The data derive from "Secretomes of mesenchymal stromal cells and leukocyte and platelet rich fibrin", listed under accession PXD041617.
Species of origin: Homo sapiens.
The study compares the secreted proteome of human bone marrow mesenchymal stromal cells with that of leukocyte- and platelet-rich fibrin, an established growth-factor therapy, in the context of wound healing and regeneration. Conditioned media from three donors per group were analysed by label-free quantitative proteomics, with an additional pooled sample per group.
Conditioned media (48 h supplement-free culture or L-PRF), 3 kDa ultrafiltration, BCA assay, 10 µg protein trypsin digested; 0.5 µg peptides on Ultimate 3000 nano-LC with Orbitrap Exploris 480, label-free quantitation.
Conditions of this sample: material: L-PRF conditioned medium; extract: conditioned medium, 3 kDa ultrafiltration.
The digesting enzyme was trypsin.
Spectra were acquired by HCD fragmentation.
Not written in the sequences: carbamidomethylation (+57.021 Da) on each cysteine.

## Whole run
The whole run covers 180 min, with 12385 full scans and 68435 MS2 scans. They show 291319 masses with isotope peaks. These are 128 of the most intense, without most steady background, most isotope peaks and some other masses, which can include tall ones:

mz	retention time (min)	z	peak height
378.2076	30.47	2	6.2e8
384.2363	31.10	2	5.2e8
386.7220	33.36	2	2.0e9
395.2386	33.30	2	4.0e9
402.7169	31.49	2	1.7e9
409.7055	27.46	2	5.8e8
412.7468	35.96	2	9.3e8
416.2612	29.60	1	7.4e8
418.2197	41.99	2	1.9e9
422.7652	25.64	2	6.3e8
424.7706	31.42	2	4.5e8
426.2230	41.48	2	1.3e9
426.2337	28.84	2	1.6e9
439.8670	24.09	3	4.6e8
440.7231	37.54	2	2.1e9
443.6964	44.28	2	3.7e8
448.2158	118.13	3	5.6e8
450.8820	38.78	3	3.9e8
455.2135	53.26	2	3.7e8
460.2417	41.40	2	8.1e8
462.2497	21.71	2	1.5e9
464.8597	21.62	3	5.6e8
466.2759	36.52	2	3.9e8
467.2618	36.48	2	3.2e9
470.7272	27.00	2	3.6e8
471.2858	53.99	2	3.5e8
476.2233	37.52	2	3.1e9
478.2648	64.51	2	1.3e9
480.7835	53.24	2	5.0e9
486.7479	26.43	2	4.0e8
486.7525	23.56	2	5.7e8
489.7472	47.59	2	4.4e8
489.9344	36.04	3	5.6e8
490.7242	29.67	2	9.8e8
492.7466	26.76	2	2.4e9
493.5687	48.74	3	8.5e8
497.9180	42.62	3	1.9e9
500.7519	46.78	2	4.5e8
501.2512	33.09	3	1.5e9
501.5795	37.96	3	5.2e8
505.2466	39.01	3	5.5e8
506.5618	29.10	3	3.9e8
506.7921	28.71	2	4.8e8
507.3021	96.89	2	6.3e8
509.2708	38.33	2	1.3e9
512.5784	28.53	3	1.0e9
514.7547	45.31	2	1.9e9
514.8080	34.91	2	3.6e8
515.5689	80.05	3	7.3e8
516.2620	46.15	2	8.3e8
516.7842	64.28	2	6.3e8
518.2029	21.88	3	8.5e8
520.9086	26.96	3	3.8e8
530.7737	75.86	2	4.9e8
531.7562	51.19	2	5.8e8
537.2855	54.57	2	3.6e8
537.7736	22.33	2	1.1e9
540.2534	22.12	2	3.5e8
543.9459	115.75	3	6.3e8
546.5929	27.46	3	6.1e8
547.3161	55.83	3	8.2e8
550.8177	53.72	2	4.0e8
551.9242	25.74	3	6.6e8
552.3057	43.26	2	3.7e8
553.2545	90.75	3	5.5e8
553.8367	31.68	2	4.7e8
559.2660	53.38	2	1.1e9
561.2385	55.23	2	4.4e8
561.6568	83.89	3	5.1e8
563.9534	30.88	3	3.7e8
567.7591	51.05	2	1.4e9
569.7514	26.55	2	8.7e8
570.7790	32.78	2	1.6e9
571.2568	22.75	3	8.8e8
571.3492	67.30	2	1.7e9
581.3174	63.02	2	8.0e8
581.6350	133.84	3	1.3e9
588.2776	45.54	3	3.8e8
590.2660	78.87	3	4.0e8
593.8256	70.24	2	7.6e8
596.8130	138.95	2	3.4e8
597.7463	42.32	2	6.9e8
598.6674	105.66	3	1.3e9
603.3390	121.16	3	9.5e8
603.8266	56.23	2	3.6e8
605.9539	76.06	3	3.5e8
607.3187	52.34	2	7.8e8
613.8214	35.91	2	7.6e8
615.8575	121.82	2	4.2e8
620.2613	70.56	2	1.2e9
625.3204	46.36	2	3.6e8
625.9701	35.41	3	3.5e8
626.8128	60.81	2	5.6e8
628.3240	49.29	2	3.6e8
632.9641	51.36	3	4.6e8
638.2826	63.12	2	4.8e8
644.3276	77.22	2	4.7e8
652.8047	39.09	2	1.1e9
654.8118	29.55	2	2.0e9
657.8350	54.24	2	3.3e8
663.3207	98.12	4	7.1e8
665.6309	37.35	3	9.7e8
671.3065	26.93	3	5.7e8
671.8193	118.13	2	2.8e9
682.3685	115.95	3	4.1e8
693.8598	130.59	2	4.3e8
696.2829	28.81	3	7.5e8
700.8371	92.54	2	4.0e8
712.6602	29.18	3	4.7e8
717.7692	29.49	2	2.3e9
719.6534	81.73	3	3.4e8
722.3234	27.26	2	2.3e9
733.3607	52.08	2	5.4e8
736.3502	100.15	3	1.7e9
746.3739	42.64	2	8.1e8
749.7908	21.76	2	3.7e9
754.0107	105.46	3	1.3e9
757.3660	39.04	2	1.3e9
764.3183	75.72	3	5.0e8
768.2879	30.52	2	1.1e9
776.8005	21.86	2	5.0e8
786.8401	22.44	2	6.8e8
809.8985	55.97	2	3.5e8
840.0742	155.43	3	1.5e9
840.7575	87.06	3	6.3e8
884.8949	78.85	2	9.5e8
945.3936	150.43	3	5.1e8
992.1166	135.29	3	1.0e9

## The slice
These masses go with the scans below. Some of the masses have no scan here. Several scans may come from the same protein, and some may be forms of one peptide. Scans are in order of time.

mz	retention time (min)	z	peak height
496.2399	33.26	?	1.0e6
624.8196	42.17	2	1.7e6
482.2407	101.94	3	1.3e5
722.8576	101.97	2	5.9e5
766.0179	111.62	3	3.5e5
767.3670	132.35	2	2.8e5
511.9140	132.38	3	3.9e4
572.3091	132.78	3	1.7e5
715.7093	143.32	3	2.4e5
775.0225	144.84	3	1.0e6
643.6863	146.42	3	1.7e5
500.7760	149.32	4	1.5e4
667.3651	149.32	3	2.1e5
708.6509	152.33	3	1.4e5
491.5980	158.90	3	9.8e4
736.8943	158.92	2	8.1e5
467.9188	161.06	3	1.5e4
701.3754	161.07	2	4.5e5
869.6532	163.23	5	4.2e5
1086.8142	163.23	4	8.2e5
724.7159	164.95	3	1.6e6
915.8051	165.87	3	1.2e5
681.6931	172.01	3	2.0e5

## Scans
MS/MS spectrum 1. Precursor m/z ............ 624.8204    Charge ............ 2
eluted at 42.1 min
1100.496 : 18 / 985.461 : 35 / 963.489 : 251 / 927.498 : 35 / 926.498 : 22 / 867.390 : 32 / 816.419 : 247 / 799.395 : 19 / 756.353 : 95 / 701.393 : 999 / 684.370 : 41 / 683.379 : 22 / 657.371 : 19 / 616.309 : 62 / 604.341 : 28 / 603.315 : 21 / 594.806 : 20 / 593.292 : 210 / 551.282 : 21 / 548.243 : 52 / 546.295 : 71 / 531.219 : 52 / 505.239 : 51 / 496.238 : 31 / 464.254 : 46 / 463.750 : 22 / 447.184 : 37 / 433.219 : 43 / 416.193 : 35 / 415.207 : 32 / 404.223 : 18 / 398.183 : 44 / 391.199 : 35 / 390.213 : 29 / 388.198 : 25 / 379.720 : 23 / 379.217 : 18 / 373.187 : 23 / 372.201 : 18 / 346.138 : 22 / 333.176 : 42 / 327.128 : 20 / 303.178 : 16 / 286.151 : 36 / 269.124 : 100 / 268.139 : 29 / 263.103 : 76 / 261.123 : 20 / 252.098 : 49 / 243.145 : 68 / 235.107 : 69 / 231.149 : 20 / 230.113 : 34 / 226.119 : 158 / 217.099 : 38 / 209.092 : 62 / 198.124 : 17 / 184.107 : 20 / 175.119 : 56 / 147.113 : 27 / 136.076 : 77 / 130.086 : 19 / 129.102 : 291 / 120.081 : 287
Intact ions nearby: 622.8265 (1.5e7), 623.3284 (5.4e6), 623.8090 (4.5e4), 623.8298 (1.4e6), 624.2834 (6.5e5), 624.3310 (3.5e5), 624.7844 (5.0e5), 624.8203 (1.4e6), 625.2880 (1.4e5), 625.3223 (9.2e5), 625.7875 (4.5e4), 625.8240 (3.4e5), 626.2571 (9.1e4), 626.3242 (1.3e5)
Peptide: (+43.01)-NKFDPSLTQR
Estimated probability: 0.90
Other contenders: none close
Protein: Alpha-2-antiplasmin (SERPINF2, P08697)
Assignments: y1 = 175.119, y2 = 303.178, y3 = 404.223, y5 = 604.341, y6 = 701.393, y7 = 816.419, y8 = 963.489, y9 2+ = 546.295, b2 = 286.151, b3 = 433.219, b4 = 548.243, y6-H2O = 683.379, y6-NH3 = 684.370, y7-NH3 = 799.395, b2-H2O = 268.139, b2-NH3 = 269.124, b3-H2O = 415.207, b3-NH3 = 416.193, b4-NH3 = 531.219, p-NH3 2+ = 616.309, internal TQ = 230.113, internal FD-CO = 235.107, internal FD = 263.103, internal KFD = 391.199, internal FDPS = 447.184, F immonium = 120.081

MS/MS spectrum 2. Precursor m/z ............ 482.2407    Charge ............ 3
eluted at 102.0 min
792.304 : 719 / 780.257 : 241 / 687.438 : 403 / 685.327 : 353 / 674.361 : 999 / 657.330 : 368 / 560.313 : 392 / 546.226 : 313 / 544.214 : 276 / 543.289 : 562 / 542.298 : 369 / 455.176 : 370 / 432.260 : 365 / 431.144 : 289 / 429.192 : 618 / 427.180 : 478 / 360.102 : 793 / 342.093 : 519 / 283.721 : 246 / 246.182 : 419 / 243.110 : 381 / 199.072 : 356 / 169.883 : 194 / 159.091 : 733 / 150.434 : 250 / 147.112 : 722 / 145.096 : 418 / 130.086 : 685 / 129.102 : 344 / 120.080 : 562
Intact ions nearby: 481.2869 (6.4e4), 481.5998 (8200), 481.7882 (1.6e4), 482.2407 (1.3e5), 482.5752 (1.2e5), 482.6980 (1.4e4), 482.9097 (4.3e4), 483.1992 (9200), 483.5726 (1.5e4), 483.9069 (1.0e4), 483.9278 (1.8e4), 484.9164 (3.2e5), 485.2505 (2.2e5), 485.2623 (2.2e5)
Peptide: EDDLANINQWVK
Estimated probability: 0.99
Other contenders: none close
Protein: Alpha-2-antiplasmin (SERPINF2, P08697)
Assignments: y1 = 147.112, y2 = 246.182, y3 = 432.260, y4 = 560.313, y5 = 674.361, b3 = 360.102, b5 = 544.214, y1-H2O = 129.102, y1-NH3 = 130.086, y4-NH3 = 543.289, y5-NH3 = 657.330, b3-H2O = 342.093, b4-H2O = 455.176, internal NQ = 243.110, W immonium = 159.091

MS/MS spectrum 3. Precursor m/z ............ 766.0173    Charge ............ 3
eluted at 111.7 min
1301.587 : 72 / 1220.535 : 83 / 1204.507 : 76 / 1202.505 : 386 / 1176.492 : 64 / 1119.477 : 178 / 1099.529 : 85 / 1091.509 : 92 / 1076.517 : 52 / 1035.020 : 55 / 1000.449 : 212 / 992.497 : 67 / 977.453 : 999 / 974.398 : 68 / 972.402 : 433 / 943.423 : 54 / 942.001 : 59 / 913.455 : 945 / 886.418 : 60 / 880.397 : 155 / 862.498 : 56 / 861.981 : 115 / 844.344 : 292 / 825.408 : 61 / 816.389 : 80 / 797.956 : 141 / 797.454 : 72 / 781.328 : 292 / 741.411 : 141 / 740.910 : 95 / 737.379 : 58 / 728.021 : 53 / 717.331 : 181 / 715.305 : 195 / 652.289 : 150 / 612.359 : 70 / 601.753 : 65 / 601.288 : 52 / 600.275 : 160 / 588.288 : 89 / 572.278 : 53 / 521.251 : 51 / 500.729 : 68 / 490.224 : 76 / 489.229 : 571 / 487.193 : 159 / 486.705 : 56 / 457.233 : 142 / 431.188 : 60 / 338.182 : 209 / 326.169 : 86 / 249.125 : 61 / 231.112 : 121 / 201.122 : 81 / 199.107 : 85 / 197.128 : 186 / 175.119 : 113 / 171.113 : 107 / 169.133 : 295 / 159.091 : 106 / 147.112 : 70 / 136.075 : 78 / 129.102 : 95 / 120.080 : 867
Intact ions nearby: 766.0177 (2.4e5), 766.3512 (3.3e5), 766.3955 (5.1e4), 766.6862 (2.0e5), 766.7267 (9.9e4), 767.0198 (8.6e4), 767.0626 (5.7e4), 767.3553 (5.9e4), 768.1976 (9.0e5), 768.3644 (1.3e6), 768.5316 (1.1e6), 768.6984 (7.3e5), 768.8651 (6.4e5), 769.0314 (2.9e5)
Peptide: DSFHLDEQFTVPVEMM(+15.99)QAR
Estimated probability: 0.95
Other contenders: DSFHLDEQFTVPVEM(+15.99)MQAR, 0.05
Protein: Alpha-2-antiplasmin (SERPINF2, P08697)
Assignments (best match): y1 = 175.119, y4 = 521.251, y5 = 652.289, y6 = 781.328, y7 = 880.397, y8 = 977.453, y8 2+ = 489.229, y9 = 1076.517, b4 = 487.193, b5 = 600.275, b6 = 715.305, b7 = 844.344, b8 = 972.402, b8 2+ = 486.705, b9 = 1119.477, y5-CH4SO = 588.288, y6-CH4SO = 717.331, y8-CH4SO = 913.455, y8-CH4SO 2+ = 457.233, b10-H2O = 1202.505, b10-H2O 2+ = 601.753, b11-H2O = 1301.587, a5 = 572.278, internal VP-CO = 169.133, internal VP = 197.128, internal TV = 201.122, internal FT-H2O = 231.112, internal FT = 249.125, internal PVE = 326.169, F immonium = 120.080

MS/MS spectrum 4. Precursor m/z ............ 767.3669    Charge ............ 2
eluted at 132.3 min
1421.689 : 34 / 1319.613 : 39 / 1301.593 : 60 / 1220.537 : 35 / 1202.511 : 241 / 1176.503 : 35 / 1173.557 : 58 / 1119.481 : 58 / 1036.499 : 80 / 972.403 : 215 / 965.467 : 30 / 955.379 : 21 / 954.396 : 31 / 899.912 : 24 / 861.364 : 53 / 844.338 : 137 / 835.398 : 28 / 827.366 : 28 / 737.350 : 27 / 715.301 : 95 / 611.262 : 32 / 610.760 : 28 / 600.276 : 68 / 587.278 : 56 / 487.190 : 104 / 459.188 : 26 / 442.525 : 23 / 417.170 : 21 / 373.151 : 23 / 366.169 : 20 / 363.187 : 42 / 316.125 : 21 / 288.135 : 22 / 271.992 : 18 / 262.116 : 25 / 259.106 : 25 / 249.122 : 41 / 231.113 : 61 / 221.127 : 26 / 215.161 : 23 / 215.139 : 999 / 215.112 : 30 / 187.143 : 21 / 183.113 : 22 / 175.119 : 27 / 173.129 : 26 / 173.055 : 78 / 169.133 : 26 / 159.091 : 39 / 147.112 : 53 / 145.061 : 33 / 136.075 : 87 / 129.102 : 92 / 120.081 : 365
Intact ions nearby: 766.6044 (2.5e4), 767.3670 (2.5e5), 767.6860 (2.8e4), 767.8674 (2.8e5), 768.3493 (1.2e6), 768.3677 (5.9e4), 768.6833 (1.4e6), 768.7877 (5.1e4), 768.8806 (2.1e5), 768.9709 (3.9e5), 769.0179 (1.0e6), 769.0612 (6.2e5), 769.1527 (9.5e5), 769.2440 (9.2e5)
Against scan 3, this peptide measures about 762.31 Da lighter. Recurring here: that scan's b4, b5, b6, b7, b8 and b9. Moved by the same mass: that scan's y8 to 215.139 (y2 here).
Peptide: DSFHLDEQFTVPV
Estimated probability: 0.99
Other contenders: none close
Protein: Alpha-2-antiplasmin (SERPINF2, P08697)
Assignments: y2 = 215.139, b4 = 487.190, b5 = 600.276, b6 = 715.301, b7 = 844.338, b8 = 972.403, b9 = 1119.481, b10 = 1220.537, b10 2+ = 610.760, b11 = 1319.613, b8-H2O = 954.396, b8-NH3 = 955.379, b10-H2O = 1202.511, b11-H2O = 1301.593, internal FT-CO = 221.127, internal FT-H2O = 231.113, internal FT = 249.122, F immonium = 120.081, b10 2+ iso1 = 611.262

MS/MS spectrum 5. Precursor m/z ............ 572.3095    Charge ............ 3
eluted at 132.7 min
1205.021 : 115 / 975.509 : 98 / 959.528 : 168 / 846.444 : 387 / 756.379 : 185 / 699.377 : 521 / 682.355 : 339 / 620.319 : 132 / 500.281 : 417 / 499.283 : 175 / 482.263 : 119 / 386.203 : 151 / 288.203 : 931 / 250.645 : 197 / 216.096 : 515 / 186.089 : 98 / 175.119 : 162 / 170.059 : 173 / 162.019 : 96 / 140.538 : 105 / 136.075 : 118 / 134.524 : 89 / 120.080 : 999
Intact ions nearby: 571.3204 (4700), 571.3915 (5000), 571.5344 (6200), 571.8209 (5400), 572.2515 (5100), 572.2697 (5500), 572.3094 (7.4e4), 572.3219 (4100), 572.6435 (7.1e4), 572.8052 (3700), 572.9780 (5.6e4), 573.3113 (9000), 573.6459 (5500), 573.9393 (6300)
Peptide: SQLGLQELFQAPDLR
Estimated probability: 0.99
Other contenders: none close
Protein: Alpha-2-antiplasmin (SERPINF2, P08697)
Assignments: y1 = 175.119, y2 = 288.203, y4 = 500.281, y4 2+ = 250.645, y6 = 699.377, y7 = 846.444, y8 = 959.528, b2 = 216.096, b4 = 386.203, b5 = 499.283, y6-NH3 = 682.355, b5-NH3 = 482.263, F immonium = 120.080

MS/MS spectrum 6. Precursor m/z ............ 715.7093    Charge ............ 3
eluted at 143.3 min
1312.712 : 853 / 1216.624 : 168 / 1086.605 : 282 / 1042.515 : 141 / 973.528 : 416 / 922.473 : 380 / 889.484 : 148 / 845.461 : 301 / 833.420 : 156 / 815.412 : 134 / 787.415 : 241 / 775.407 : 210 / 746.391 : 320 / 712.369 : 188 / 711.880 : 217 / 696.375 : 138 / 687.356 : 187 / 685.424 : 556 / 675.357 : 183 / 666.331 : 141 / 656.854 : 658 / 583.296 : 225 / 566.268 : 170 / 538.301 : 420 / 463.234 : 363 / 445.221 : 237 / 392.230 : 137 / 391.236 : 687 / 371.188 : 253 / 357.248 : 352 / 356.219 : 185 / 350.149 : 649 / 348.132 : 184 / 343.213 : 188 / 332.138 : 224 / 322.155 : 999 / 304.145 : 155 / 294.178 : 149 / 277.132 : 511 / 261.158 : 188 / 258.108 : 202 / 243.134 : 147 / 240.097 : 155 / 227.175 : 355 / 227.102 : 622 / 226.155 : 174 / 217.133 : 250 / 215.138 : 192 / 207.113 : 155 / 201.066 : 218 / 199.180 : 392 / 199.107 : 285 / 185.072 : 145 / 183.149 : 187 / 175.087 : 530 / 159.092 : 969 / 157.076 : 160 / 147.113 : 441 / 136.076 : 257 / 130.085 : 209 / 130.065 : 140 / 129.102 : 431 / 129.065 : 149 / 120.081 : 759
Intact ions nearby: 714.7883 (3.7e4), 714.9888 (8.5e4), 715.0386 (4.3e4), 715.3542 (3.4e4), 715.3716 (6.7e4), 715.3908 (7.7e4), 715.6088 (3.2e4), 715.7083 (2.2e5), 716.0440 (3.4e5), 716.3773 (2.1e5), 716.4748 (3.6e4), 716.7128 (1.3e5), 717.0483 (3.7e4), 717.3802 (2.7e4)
Peptide: W(+15.99)FLLEQPEIQVAHFPFK
Estimated probability: 0.75
Other contenders: none close
Protein: Alpha-2-antiplasmin (SERPINF2, P08697), if the peptide is right
Assignments: y1 = 147.113, y2 = 294.178, y3 = 391.236, y4 = 538.301, y5 = 675.357, y6 = 746.391, y7 = 845.461, y8 = 973.528, y9 = 1086.605, y11 = 1312.712, y11 2+ = 656.854, b2 = 350.149, b3 = 463.234, b6 = 833.420, y1-H2O = 129.102, y1-NH3 = 130.085, y12-H2O 2+ = 711.880, y12-NH3 2+ = 712.369, y15-H2O 2+ = 889.484, b2-H2O = 332.138, b3-H2O = 445.221, b5-H2O = 687.356, b6-H2O = 815.412, a1 = 175.087, a2 = 322.155, internal PE-CO = 199.107, internal LL-CO = 199.180, internal LE-CO = 215.138, internal PE = 227.102, internal LL = 227.175, internal EQ-H2O = 240.097, internal LE = 243.134, internal EQ = 258.108, internal FL = 261.158, internal LLE = 356.219, F immonium = 120.081, W immonium = 159.092

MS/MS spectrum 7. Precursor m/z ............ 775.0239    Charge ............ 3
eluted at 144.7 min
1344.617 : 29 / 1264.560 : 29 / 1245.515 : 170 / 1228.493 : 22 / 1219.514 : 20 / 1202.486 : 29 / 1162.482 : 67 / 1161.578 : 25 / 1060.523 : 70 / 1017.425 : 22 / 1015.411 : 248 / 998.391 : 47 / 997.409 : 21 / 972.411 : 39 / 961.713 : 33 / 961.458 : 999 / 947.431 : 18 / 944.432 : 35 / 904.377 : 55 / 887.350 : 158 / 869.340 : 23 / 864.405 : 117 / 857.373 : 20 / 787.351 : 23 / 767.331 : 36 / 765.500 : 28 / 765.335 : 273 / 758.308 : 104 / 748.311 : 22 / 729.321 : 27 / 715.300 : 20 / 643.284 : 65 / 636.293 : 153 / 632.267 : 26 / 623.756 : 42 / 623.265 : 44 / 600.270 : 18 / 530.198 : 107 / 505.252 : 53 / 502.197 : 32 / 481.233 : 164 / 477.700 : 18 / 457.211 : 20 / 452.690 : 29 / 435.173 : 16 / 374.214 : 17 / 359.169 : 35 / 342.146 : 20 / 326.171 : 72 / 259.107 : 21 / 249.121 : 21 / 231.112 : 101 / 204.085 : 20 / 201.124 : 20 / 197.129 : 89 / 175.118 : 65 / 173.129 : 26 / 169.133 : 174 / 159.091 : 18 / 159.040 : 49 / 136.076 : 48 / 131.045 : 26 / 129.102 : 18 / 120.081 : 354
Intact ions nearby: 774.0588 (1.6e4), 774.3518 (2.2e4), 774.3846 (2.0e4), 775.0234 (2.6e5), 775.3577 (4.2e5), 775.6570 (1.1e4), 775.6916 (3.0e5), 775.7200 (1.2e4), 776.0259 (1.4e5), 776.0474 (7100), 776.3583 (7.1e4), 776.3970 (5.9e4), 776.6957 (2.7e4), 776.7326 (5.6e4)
Peptide: (+43.01)-DSFHLDEQFTVPVEMMQAR
Estimated probability: 0.85
Other contenders: none close
Protein: Alpha-2-antiplasmin (SERPINF2, P08697)
Assignments: y1 = 175.118, y3 = 374.214, y4 = 505.252, y5 = 636.293, y6 = 765.335, y7 = 864.405, y8 = 961.458, y8 2+ = 481.233, y9 = 1060.523, y10 = 1161.578, b1 = 159.040, b4 = 530.198, b5 = 643.284, b6 = 758.308, b7 = 887.350, b8 = 1015.411, b9 = 1162.482, b10 2+ = 632.267, y6-NH3 = 748.311, y8-NH3 = 944.432, b7-H2O = 869.340, b7-H2O 2+ = 435.173, b8-H2O = 997.409, b8-NH3 = 998.391, b10-H2O = 1245.515, b10-H2O 2+ = 623.265, b10-NH3 2+ = 623.756, a1 = 131.045, internal VP-CO = 169.133, internal TV-CO = 173.129, internal VP = 197.129, internal TV = 201.124, internal FT-H2O = 231.112, internal FT = 249.121, internal PVE = 326.171, internal PVEM = 457.211, F immonium = 120.081

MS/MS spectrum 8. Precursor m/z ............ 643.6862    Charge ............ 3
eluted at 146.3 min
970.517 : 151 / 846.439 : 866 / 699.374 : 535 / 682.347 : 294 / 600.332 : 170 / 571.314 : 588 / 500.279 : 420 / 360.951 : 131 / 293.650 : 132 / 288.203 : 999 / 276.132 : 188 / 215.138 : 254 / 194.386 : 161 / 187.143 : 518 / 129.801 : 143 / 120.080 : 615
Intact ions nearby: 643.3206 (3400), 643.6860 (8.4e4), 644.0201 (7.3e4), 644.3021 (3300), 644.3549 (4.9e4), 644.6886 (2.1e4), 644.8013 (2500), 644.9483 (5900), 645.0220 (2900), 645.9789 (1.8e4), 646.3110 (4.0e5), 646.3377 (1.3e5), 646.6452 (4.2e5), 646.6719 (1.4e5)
Relative to scan 5, this peptide measures about 214.13 Da heavier. The peaks in common include that scan's y2, y4, y6 and y7. Moved by the same mass: scan 5's b4 to 600.332 (b6 here).
Peptide: TLSQLGLQELFQAPDLR
Estimated probability: 0.99
Other contenders: none close
Protein: Alpha-2-antiplasmin (SERPINF2, P08697)
Assignments: y2 = 288.203, y4 = 500.279, y5 = 571.314, y6 = 699.374, y7 = 846.439, b2 = 215.138, b6 = 600.332, b9 = 970.517, y6-NH3 = 682.347, a2 = 187.143, internal FQ = 276.132, F immonium = 120.080

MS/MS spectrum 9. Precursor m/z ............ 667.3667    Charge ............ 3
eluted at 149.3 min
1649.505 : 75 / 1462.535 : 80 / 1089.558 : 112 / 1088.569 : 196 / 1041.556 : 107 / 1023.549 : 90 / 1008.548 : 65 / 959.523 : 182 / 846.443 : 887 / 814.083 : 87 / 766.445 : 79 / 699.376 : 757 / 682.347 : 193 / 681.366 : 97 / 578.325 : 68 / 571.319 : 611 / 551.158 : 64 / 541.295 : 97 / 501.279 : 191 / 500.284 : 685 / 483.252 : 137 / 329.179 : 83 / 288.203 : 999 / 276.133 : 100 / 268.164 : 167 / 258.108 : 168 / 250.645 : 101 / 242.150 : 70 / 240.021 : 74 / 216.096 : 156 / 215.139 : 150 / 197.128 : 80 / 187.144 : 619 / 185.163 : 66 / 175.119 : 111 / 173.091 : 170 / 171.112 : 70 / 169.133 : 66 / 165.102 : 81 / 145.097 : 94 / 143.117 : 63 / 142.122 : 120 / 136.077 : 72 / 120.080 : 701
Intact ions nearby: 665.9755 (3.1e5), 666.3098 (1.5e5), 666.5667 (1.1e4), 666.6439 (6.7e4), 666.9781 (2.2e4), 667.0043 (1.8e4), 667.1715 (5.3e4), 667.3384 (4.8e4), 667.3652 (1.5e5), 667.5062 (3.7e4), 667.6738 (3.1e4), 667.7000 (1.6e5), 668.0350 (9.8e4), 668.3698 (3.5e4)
Compared with scan 8, the neutral mass is about 71.04 Da heavier. Recurring here: that scan's y2, y4, y5, y6 and y7. Shifted by that mass: that scan's b9 to 1041.556 (b10 here).
Peptide: ATLSQLGLQELFQAPDLR
Estimated probability: 0.99
Other contenders: none close
Protein: Alpha-2-antiplasmin (SERPINF2, P08697)
Assignments: y1 = 175.119, y2 = 288.203, y4 = 500.284, y4 2+ = 250.645, y5 = 571.319, y6 = 699.376, y7 = 846.443, y8 = 959.523, y9 = 1088.569, b2 = 173.091, b10 = 1041.556, y6-H2O = 681.366, y6-NH3 = 682.347, b3-H2O = 268.164, b5-H2O = 483.252, b8-H2O = 766.445, b10-H2O = 1023.549, a2 = 145.097, internal LG-CO = 143.117, internal LG = 171.112, internal TL-CO = 187.144, internal TL-H2O = 197.128, internal TL = 215.139, internal SQ = 216.096, internal QL = 242.150, internal QE = 258.108, internal FQ = 276.133, internal LSQ = 329.179, F immonium = 120.080

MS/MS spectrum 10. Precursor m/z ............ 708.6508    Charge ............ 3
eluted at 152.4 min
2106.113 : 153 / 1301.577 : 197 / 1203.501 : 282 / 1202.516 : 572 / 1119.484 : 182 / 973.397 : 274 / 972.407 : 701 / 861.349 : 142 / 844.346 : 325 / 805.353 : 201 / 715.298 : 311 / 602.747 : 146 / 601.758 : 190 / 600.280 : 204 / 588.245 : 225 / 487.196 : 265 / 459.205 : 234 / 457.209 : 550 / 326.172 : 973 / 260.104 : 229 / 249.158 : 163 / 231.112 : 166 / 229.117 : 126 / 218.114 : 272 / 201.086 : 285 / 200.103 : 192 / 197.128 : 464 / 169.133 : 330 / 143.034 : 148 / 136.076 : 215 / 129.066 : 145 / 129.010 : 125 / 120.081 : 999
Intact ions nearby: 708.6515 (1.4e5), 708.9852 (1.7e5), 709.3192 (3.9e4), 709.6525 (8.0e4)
Relative to scan 4, the neutral mass is about 590.21 Da heavier. The peaks in common include that scan's b4, b5, b6, b7, b8 and b9. Shifted by that mass: that scan's y2 to 805.353 (y7 here).
Peptide: DSFHLDEQFTVPVEMMQA
Estimated probability: 0.90
Other contenders: none close
Protein: Alpha-2-antiplasmin (SERPINF2, P08697)
Assignments: y2 = 218.114, y7 = 805.353, b4 = 487.196, b5 = 600.280, b6 = 715.298, b7 = 844.346, b8 = 972.407, b9 = 1119.484, y2-H2O = 200.103, y2-NH3 = 201.086, b10-H2O = 1202.516, b10-NH3 = 1203.501, b10-H2O 2+ = 601.758, b11-H2O = 1301.577, internal VP-CO = 169.133, internal VP = 197.128, internal LD = 229.117, internal PVE = 326.172, internal PVEM = 457.209, F immonium = 120.081

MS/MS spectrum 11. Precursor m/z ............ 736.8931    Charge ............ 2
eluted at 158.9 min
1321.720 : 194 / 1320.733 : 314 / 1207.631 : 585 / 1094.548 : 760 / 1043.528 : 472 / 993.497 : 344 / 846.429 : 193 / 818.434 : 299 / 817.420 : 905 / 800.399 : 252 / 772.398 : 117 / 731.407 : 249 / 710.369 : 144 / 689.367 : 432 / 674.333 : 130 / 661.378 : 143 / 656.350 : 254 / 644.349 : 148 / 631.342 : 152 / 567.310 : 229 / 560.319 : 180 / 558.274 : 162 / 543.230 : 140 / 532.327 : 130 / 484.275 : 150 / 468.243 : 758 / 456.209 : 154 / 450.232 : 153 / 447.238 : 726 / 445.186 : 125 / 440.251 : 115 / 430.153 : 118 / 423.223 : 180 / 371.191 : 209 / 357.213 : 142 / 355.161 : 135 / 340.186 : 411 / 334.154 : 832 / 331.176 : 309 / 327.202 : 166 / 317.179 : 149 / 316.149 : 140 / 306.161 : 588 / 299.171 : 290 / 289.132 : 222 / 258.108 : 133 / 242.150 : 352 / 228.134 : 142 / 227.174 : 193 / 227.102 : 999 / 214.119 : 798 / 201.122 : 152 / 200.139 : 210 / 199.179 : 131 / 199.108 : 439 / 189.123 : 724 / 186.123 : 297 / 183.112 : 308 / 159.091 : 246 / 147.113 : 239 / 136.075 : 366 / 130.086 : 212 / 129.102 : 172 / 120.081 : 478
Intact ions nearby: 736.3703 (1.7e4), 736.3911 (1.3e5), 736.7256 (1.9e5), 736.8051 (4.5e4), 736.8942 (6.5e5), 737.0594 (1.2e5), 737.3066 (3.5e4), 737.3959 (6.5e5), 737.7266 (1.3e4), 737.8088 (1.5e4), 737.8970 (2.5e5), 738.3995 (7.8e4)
Peptide: WFLLEQPEIQVA
Estimated probability: 0.99
Other contenders: none close
Protein: Alpha-2-antiplasmin (SERPINF2, P08697)
Assignments: y2 = 189.123, y3 = 317.179, y6 = 656.350, b2 = 334.154, b3 = 447.238, b4 = 560.319, b5 = 689.367, b6 = 817.420, b8 = 1043.528, y3-H2O = 299.171, b2-H2O = 316.149, b6-NH3 = 800.399, a2 = 306.161, a4 = 532.327, internal PEI = 340.186, internal EQP = 355.161, internal LEQ = 371.191, internal LEQP = 468.243, internal LLEQ = 484.275, internal PEIQV = 567.310, F immonium = 120.081, W immonium = 159.091

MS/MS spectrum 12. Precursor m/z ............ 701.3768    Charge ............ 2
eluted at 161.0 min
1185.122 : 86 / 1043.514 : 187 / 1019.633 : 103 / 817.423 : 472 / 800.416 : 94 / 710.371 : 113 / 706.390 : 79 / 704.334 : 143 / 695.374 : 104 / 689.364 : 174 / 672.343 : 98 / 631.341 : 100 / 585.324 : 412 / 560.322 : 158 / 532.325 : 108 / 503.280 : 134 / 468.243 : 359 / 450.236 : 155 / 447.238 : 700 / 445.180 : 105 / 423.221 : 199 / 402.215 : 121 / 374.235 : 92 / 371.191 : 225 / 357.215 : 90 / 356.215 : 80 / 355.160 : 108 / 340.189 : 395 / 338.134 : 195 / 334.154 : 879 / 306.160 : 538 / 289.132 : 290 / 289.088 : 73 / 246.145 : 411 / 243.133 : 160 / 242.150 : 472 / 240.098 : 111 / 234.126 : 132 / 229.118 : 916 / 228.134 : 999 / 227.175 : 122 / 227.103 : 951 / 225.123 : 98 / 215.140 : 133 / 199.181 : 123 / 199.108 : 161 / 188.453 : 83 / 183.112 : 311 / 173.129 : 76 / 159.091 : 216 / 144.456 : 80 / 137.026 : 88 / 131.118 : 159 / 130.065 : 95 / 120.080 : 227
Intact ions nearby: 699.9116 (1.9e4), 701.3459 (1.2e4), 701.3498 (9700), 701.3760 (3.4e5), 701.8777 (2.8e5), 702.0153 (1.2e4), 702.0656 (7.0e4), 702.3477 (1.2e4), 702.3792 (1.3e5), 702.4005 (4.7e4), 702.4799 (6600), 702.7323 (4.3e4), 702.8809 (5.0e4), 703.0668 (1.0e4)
Compared with scan 11, this peptide measures about 71.03 Da lighter. Recurring here: scan 11's b2, b3, b4, b5, b6 and b8. Moved by the same mass: scan 11's y3 to 246.145 (y2 here), y6 to 585.324 (y5 here).
Peptide: WFLLEQPEIQV
Estimated probability: 0.99
Other contenders: none close
Protein: Alpha-2-antiplasmin (SERPINF2, P08697)
Assignments: y2 = 246.145, y5 = 585.324, b2 = 334.154, b3 = 447.238, b4 = 560.322, b5 = 689.364, b6 = 817.423, b8 = 1043.514, y2-H2O = 228.134, y2-NH3 = 229.118, y6-H2O = 695.374, a2 = 306.160, a4 = 532.325, internal PE-CO = 199.108, internal LL-CO = 199.181, internal LE-CO = 215.140, internal LE-H2O = 225.123, internal PE = 227.103, internal LL = 227.175, internal IQ = 242.150, internal LE = 243.133, internal PEI = 340.189, internal EQP = 355.160, internal LLE = 356.215, internal LEQ = 371.191, internal LEQP = 468.243, F immonium = 120.080, W immonium = 159.091

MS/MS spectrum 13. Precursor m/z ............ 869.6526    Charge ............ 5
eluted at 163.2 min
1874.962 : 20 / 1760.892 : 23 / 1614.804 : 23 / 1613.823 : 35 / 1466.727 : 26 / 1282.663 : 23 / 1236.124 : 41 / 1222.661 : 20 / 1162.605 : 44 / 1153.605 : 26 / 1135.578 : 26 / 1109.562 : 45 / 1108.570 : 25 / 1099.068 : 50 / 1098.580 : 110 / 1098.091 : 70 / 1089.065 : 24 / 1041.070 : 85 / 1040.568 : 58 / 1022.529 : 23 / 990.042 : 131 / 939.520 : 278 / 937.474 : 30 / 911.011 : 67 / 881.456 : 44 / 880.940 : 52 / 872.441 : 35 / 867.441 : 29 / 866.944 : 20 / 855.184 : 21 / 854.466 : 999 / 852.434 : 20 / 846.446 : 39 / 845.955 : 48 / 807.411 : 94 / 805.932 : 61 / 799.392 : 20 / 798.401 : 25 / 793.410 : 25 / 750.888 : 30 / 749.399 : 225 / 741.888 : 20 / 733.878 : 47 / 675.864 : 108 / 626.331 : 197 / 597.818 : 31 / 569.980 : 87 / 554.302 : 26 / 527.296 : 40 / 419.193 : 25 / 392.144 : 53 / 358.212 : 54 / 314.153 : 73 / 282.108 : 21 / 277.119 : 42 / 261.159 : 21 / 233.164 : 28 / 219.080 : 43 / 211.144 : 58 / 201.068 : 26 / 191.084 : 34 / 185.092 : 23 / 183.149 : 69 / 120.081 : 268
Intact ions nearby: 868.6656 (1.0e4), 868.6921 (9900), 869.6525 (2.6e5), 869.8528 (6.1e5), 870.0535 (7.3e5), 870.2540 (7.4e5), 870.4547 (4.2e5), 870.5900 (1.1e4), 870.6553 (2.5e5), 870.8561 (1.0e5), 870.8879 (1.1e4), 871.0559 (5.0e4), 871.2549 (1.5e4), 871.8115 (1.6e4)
Peptide: MSLSSFSVNRPFLFFIFEDTTGLPLFVGSVRNPNPSAPR
Estimated probability: 0.99
Other contenders: none close
Protein: Alpha-2-antiplasmin (SERPINF2, P08697)
Assignments: y5 = 527.296, y8 = 852.434, y10 2+ = 554.302, y11 2+ = 597.818, y12 2+ = 626.331, y13 2+ = 675.864, y14 2+ = 749.399, y15 2+ = 805.932, y16 2+ = 854.466, y16 3+ = 569.980, y17 2+ = 911.011, y18 2+ = 939.520, y19 2+ = 990.042, y20 2+ = 1040.568, y21 2+ = 1098.091, y22 2+ = 1162.605, y23 2+ = 1236.124, b2 = 219.080, b4 = 419.193, b13 = 1466.727, b13 2+ = 733.878, b14 = 1613.823, b14 2+ = 807.411, b15 = 1760.892, b15 2+ = 880.940, b16 2+ = 937.474, y16-NH3 2+ = 845.955, y21-H2O 2+ = 1089.065, y22-H2O 2+ = 1153.605, b2-H2O = 201.068, b3-H2O = 314.153, b14-H2O 2+ = 798.401, b15-NH3 2+ = 872.441, a2 = 191.084, internal LP-CO = 183.149, internal PS = 185.092, internal LP = 211.144, internal FL-CO = 233.164, internal FL = 261.159, internal FE = 277.119, internal PFL = 358.212, internal FED = 392.144, F immonium = 120.081, y20 2+ iso1 = 1041.070

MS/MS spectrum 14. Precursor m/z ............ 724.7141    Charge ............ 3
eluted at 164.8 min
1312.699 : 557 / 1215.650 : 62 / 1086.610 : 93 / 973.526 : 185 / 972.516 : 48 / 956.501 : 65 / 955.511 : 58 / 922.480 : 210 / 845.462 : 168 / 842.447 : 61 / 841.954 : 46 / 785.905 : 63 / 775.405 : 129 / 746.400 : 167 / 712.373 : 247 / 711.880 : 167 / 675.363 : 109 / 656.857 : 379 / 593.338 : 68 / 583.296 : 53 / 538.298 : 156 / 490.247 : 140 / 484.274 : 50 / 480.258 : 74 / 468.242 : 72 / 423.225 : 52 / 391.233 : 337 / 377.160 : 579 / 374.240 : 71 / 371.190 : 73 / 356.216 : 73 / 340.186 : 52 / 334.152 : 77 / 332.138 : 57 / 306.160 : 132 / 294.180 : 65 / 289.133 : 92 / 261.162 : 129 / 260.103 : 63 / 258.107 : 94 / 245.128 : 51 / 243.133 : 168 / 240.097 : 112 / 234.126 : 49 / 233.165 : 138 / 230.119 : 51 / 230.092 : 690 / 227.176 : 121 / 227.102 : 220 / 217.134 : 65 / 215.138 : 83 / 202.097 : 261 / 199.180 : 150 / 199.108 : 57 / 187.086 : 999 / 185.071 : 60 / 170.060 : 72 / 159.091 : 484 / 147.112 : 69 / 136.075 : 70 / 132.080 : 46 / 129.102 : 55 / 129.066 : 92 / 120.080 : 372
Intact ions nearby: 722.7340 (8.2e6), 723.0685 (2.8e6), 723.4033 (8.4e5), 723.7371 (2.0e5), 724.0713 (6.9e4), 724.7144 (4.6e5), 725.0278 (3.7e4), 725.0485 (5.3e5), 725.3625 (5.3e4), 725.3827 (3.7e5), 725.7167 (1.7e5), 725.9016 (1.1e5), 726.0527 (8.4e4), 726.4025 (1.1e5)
Peptide: (+43.01)-WFLLEQPEIQVAHFPFK
Estimated probability: 0.85
Other contenders: none close
Protein: Alpha-2-antiplasmin (SERPINF2, P08697)
Assignments: y1 = 147.112, y2 = 294.180, y3 = 391.233, y4 = 538.298, y5 = 675.363, y6 = 746.400, y7 = 845.462, y8 = 973.526, y9 = 1086.610, y10 = 1215.650, y11 = 1312.699, y11 2+ = 656.857, y14 2+ = 841.954, b1 = 230.092, b2 = 377.160, b3 = 490.247, y1-H2O = 129.102, y8-NH3 = 956.501, y12-H2O 2+ = 711.880, y12-NH3 2+ = 712.373, a1 = 202.097, internal PE-CO = 199.108, internal LL-CO = 199.180, internal LE-CO = 215.138, internal FP-CO = 217.134, internal PE = 227.102, internal LL = 227.176, internal EQ-H2O = 240.097, internal LE = 243.133, internal FP = 245.128, internal EQ = 258.107, internal PEI = 340.186, internal LLE = 356.216, internal LEQ = 371.190, internal FLL = 374.240, internal LEQP = 468.242, internal LLEQ = 484.274, F immonium = 120.080, W immonium = 159.091

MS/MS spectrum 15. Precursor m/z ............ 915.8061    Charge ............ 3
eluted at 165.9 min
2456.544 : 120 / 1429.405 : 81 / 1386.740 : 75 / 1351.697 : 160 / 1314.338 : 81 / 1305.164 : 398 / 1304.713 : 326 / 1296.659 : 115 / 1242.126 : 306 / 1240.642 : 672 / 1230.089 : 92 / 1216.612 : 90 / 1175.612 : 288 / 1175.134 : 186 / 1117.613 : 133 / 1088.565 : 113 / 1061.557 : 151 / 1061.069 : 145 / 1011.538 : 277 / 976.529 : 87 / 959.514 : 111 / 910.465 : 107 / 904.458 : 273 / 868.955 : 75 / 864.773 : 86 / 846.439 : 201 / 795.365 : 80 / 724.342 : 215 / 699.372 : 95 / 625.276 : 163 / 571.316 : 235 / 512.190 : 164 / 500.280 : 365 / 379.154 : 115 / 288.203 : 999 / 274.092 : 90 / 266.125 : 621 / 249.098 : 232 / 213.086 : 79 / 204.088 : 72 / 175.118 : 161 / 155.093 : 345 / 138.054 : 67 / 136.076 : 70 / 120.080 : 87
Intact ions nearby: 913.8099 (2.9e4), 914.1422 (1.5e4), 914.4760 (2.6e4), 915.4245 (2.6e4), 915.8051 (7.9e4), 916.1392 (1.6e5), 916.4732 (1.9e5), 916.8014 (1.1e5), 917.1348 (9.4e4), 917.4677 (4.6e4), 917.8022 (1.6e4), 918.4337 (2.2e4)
Peptide: none found

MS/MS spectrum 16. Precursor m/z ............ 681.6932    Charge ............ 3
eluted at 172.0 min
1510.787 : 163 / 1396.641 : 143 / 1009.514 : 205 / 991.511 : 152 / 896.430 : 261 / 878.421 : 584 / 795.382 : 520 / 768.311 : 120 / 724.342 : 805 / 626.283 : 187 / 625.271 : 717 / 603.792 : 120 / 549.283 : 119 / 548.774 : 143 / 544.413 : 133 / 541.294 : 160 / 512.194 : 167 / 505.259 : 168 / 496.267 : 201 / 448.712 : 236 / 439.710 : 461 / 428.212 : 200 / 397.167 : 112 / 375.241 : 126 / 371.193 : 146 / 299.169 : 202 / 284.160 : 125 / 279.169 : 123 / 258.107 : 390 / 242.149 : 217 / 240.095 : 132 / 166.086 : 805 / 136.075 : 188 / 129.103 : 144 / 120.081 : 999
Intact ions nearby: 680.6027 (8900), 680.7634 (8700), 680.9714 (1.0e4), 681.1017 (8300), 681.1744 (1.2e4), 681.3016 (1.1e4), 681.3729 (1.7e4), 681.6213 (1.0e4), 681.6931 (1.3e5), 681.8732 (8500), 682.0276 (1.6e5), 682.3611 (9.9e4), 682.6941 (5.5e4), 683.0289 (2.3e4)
Peptide: HQMDLVATLSQLGLQELF
Estimated probability: 0.99
Other contenders: none close
Protein: Alpha-2-antiplasmin (SERPINF2, P08697)
Assignments: y1 = 166.086, y2 = 279.169, b3 = 397.167, b4 = 512.194, b5 = 625.271, b6 = 724.342, b7 = 795.382, b8 = 896.430, b8 2+ = 448.712, b9 = 1009.514, b9 2+ = 505.259, b10 2+ = 548.774, b8-H2O = 878.421, b8-H2O 2+ = 439.710, b9-H2O = 991.511, b11-H2O 2+ = 603.792, internal QE-H2O = 240.095, internal QL = 242.149, internal QE = 258.107, internal QLG = 299.169, internal LQE = 371.193, internal GLQE = 428.212, F immonium = 120.081

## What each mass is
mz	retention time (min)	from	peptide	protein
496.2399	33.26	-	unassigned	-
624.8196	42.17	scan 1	(+43.01)-NKFDPSLTQR	SERPINF2
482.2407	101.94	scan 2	EDDLANINQWVK	SERPINF2
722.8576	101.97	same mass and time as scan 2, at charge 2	EDDLANINQWVK	SERPINF2
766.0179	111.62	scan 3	DSFHLDEQFTVPVEMM(+15.99)QAR (site uncertain)	SERPINF2
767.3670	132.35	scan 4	DSFHLDEQFTVPV	SERPINF2
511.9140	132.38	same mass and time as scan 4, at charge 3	DSFHLDEQFTVPV	SERPINF2
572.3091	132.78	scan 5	SQLGLQELFQAPDLR	SERPINF2
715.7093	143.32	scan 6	W(+15.99)FLLEQPEIQVAHFPFK (uncertain)	SERPINF2, if the peptide is right
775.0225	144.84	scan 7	(+43.01)-DSFHLDEQFTVPVEMMQAR	SERPINF2
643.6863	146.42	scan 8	TLSQLGLQELFQAPDLR	SERPINF2
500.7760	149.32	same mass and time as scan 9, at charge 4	ATLSQLGLQELFQAPDLR	SERPINF2
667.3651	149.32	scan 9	ATLSQLGLQELFQAPDLR	SERPINF2
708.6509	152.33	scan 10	DSFHLDEQFTVPVEMMQA	SERPINF2
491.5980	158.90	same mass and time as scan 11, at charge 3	WFLLEQPEIQVA	SERPINF2
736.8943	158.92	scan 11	WFLLEQPEIQVA	SERPINF2
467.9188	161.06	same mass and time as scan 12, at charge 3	WFLLEQPEIQV	SERPINF2
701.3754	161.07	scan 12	WFLLEQPEIQV	SERPINF2
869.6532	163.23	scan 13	MSLSSFSVNRPFLFFIFEDTTGLPLFVGSVRNPNPSAPR	SERPINF2
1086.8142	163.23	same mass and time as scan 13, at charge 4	MSLSSFSVNRPFLFFIFEDTTGLPLFVGSVRNPNPSAPR	SERPINF2
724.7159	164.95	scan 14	(+43.01)-WFLLEQPEIQVAHFPFK	SERPINF2
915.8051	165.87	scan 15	unassigned	-
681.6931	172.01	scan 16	HQMDLVATLSQLGLQELF	SERPINF2

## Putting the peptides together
- Scans 1, 2, 3, 4, 5, 7, 8, 9, 10, 11, 12, 13, 14 and 16: 13 peptides of Alpha-2-antiplasmin (SERPINF2, P08697). These scans cover residues 198-209, 243-271, 277-293, 343-366 and 404-442 of its 491 residues. Scan 6 may belong here too.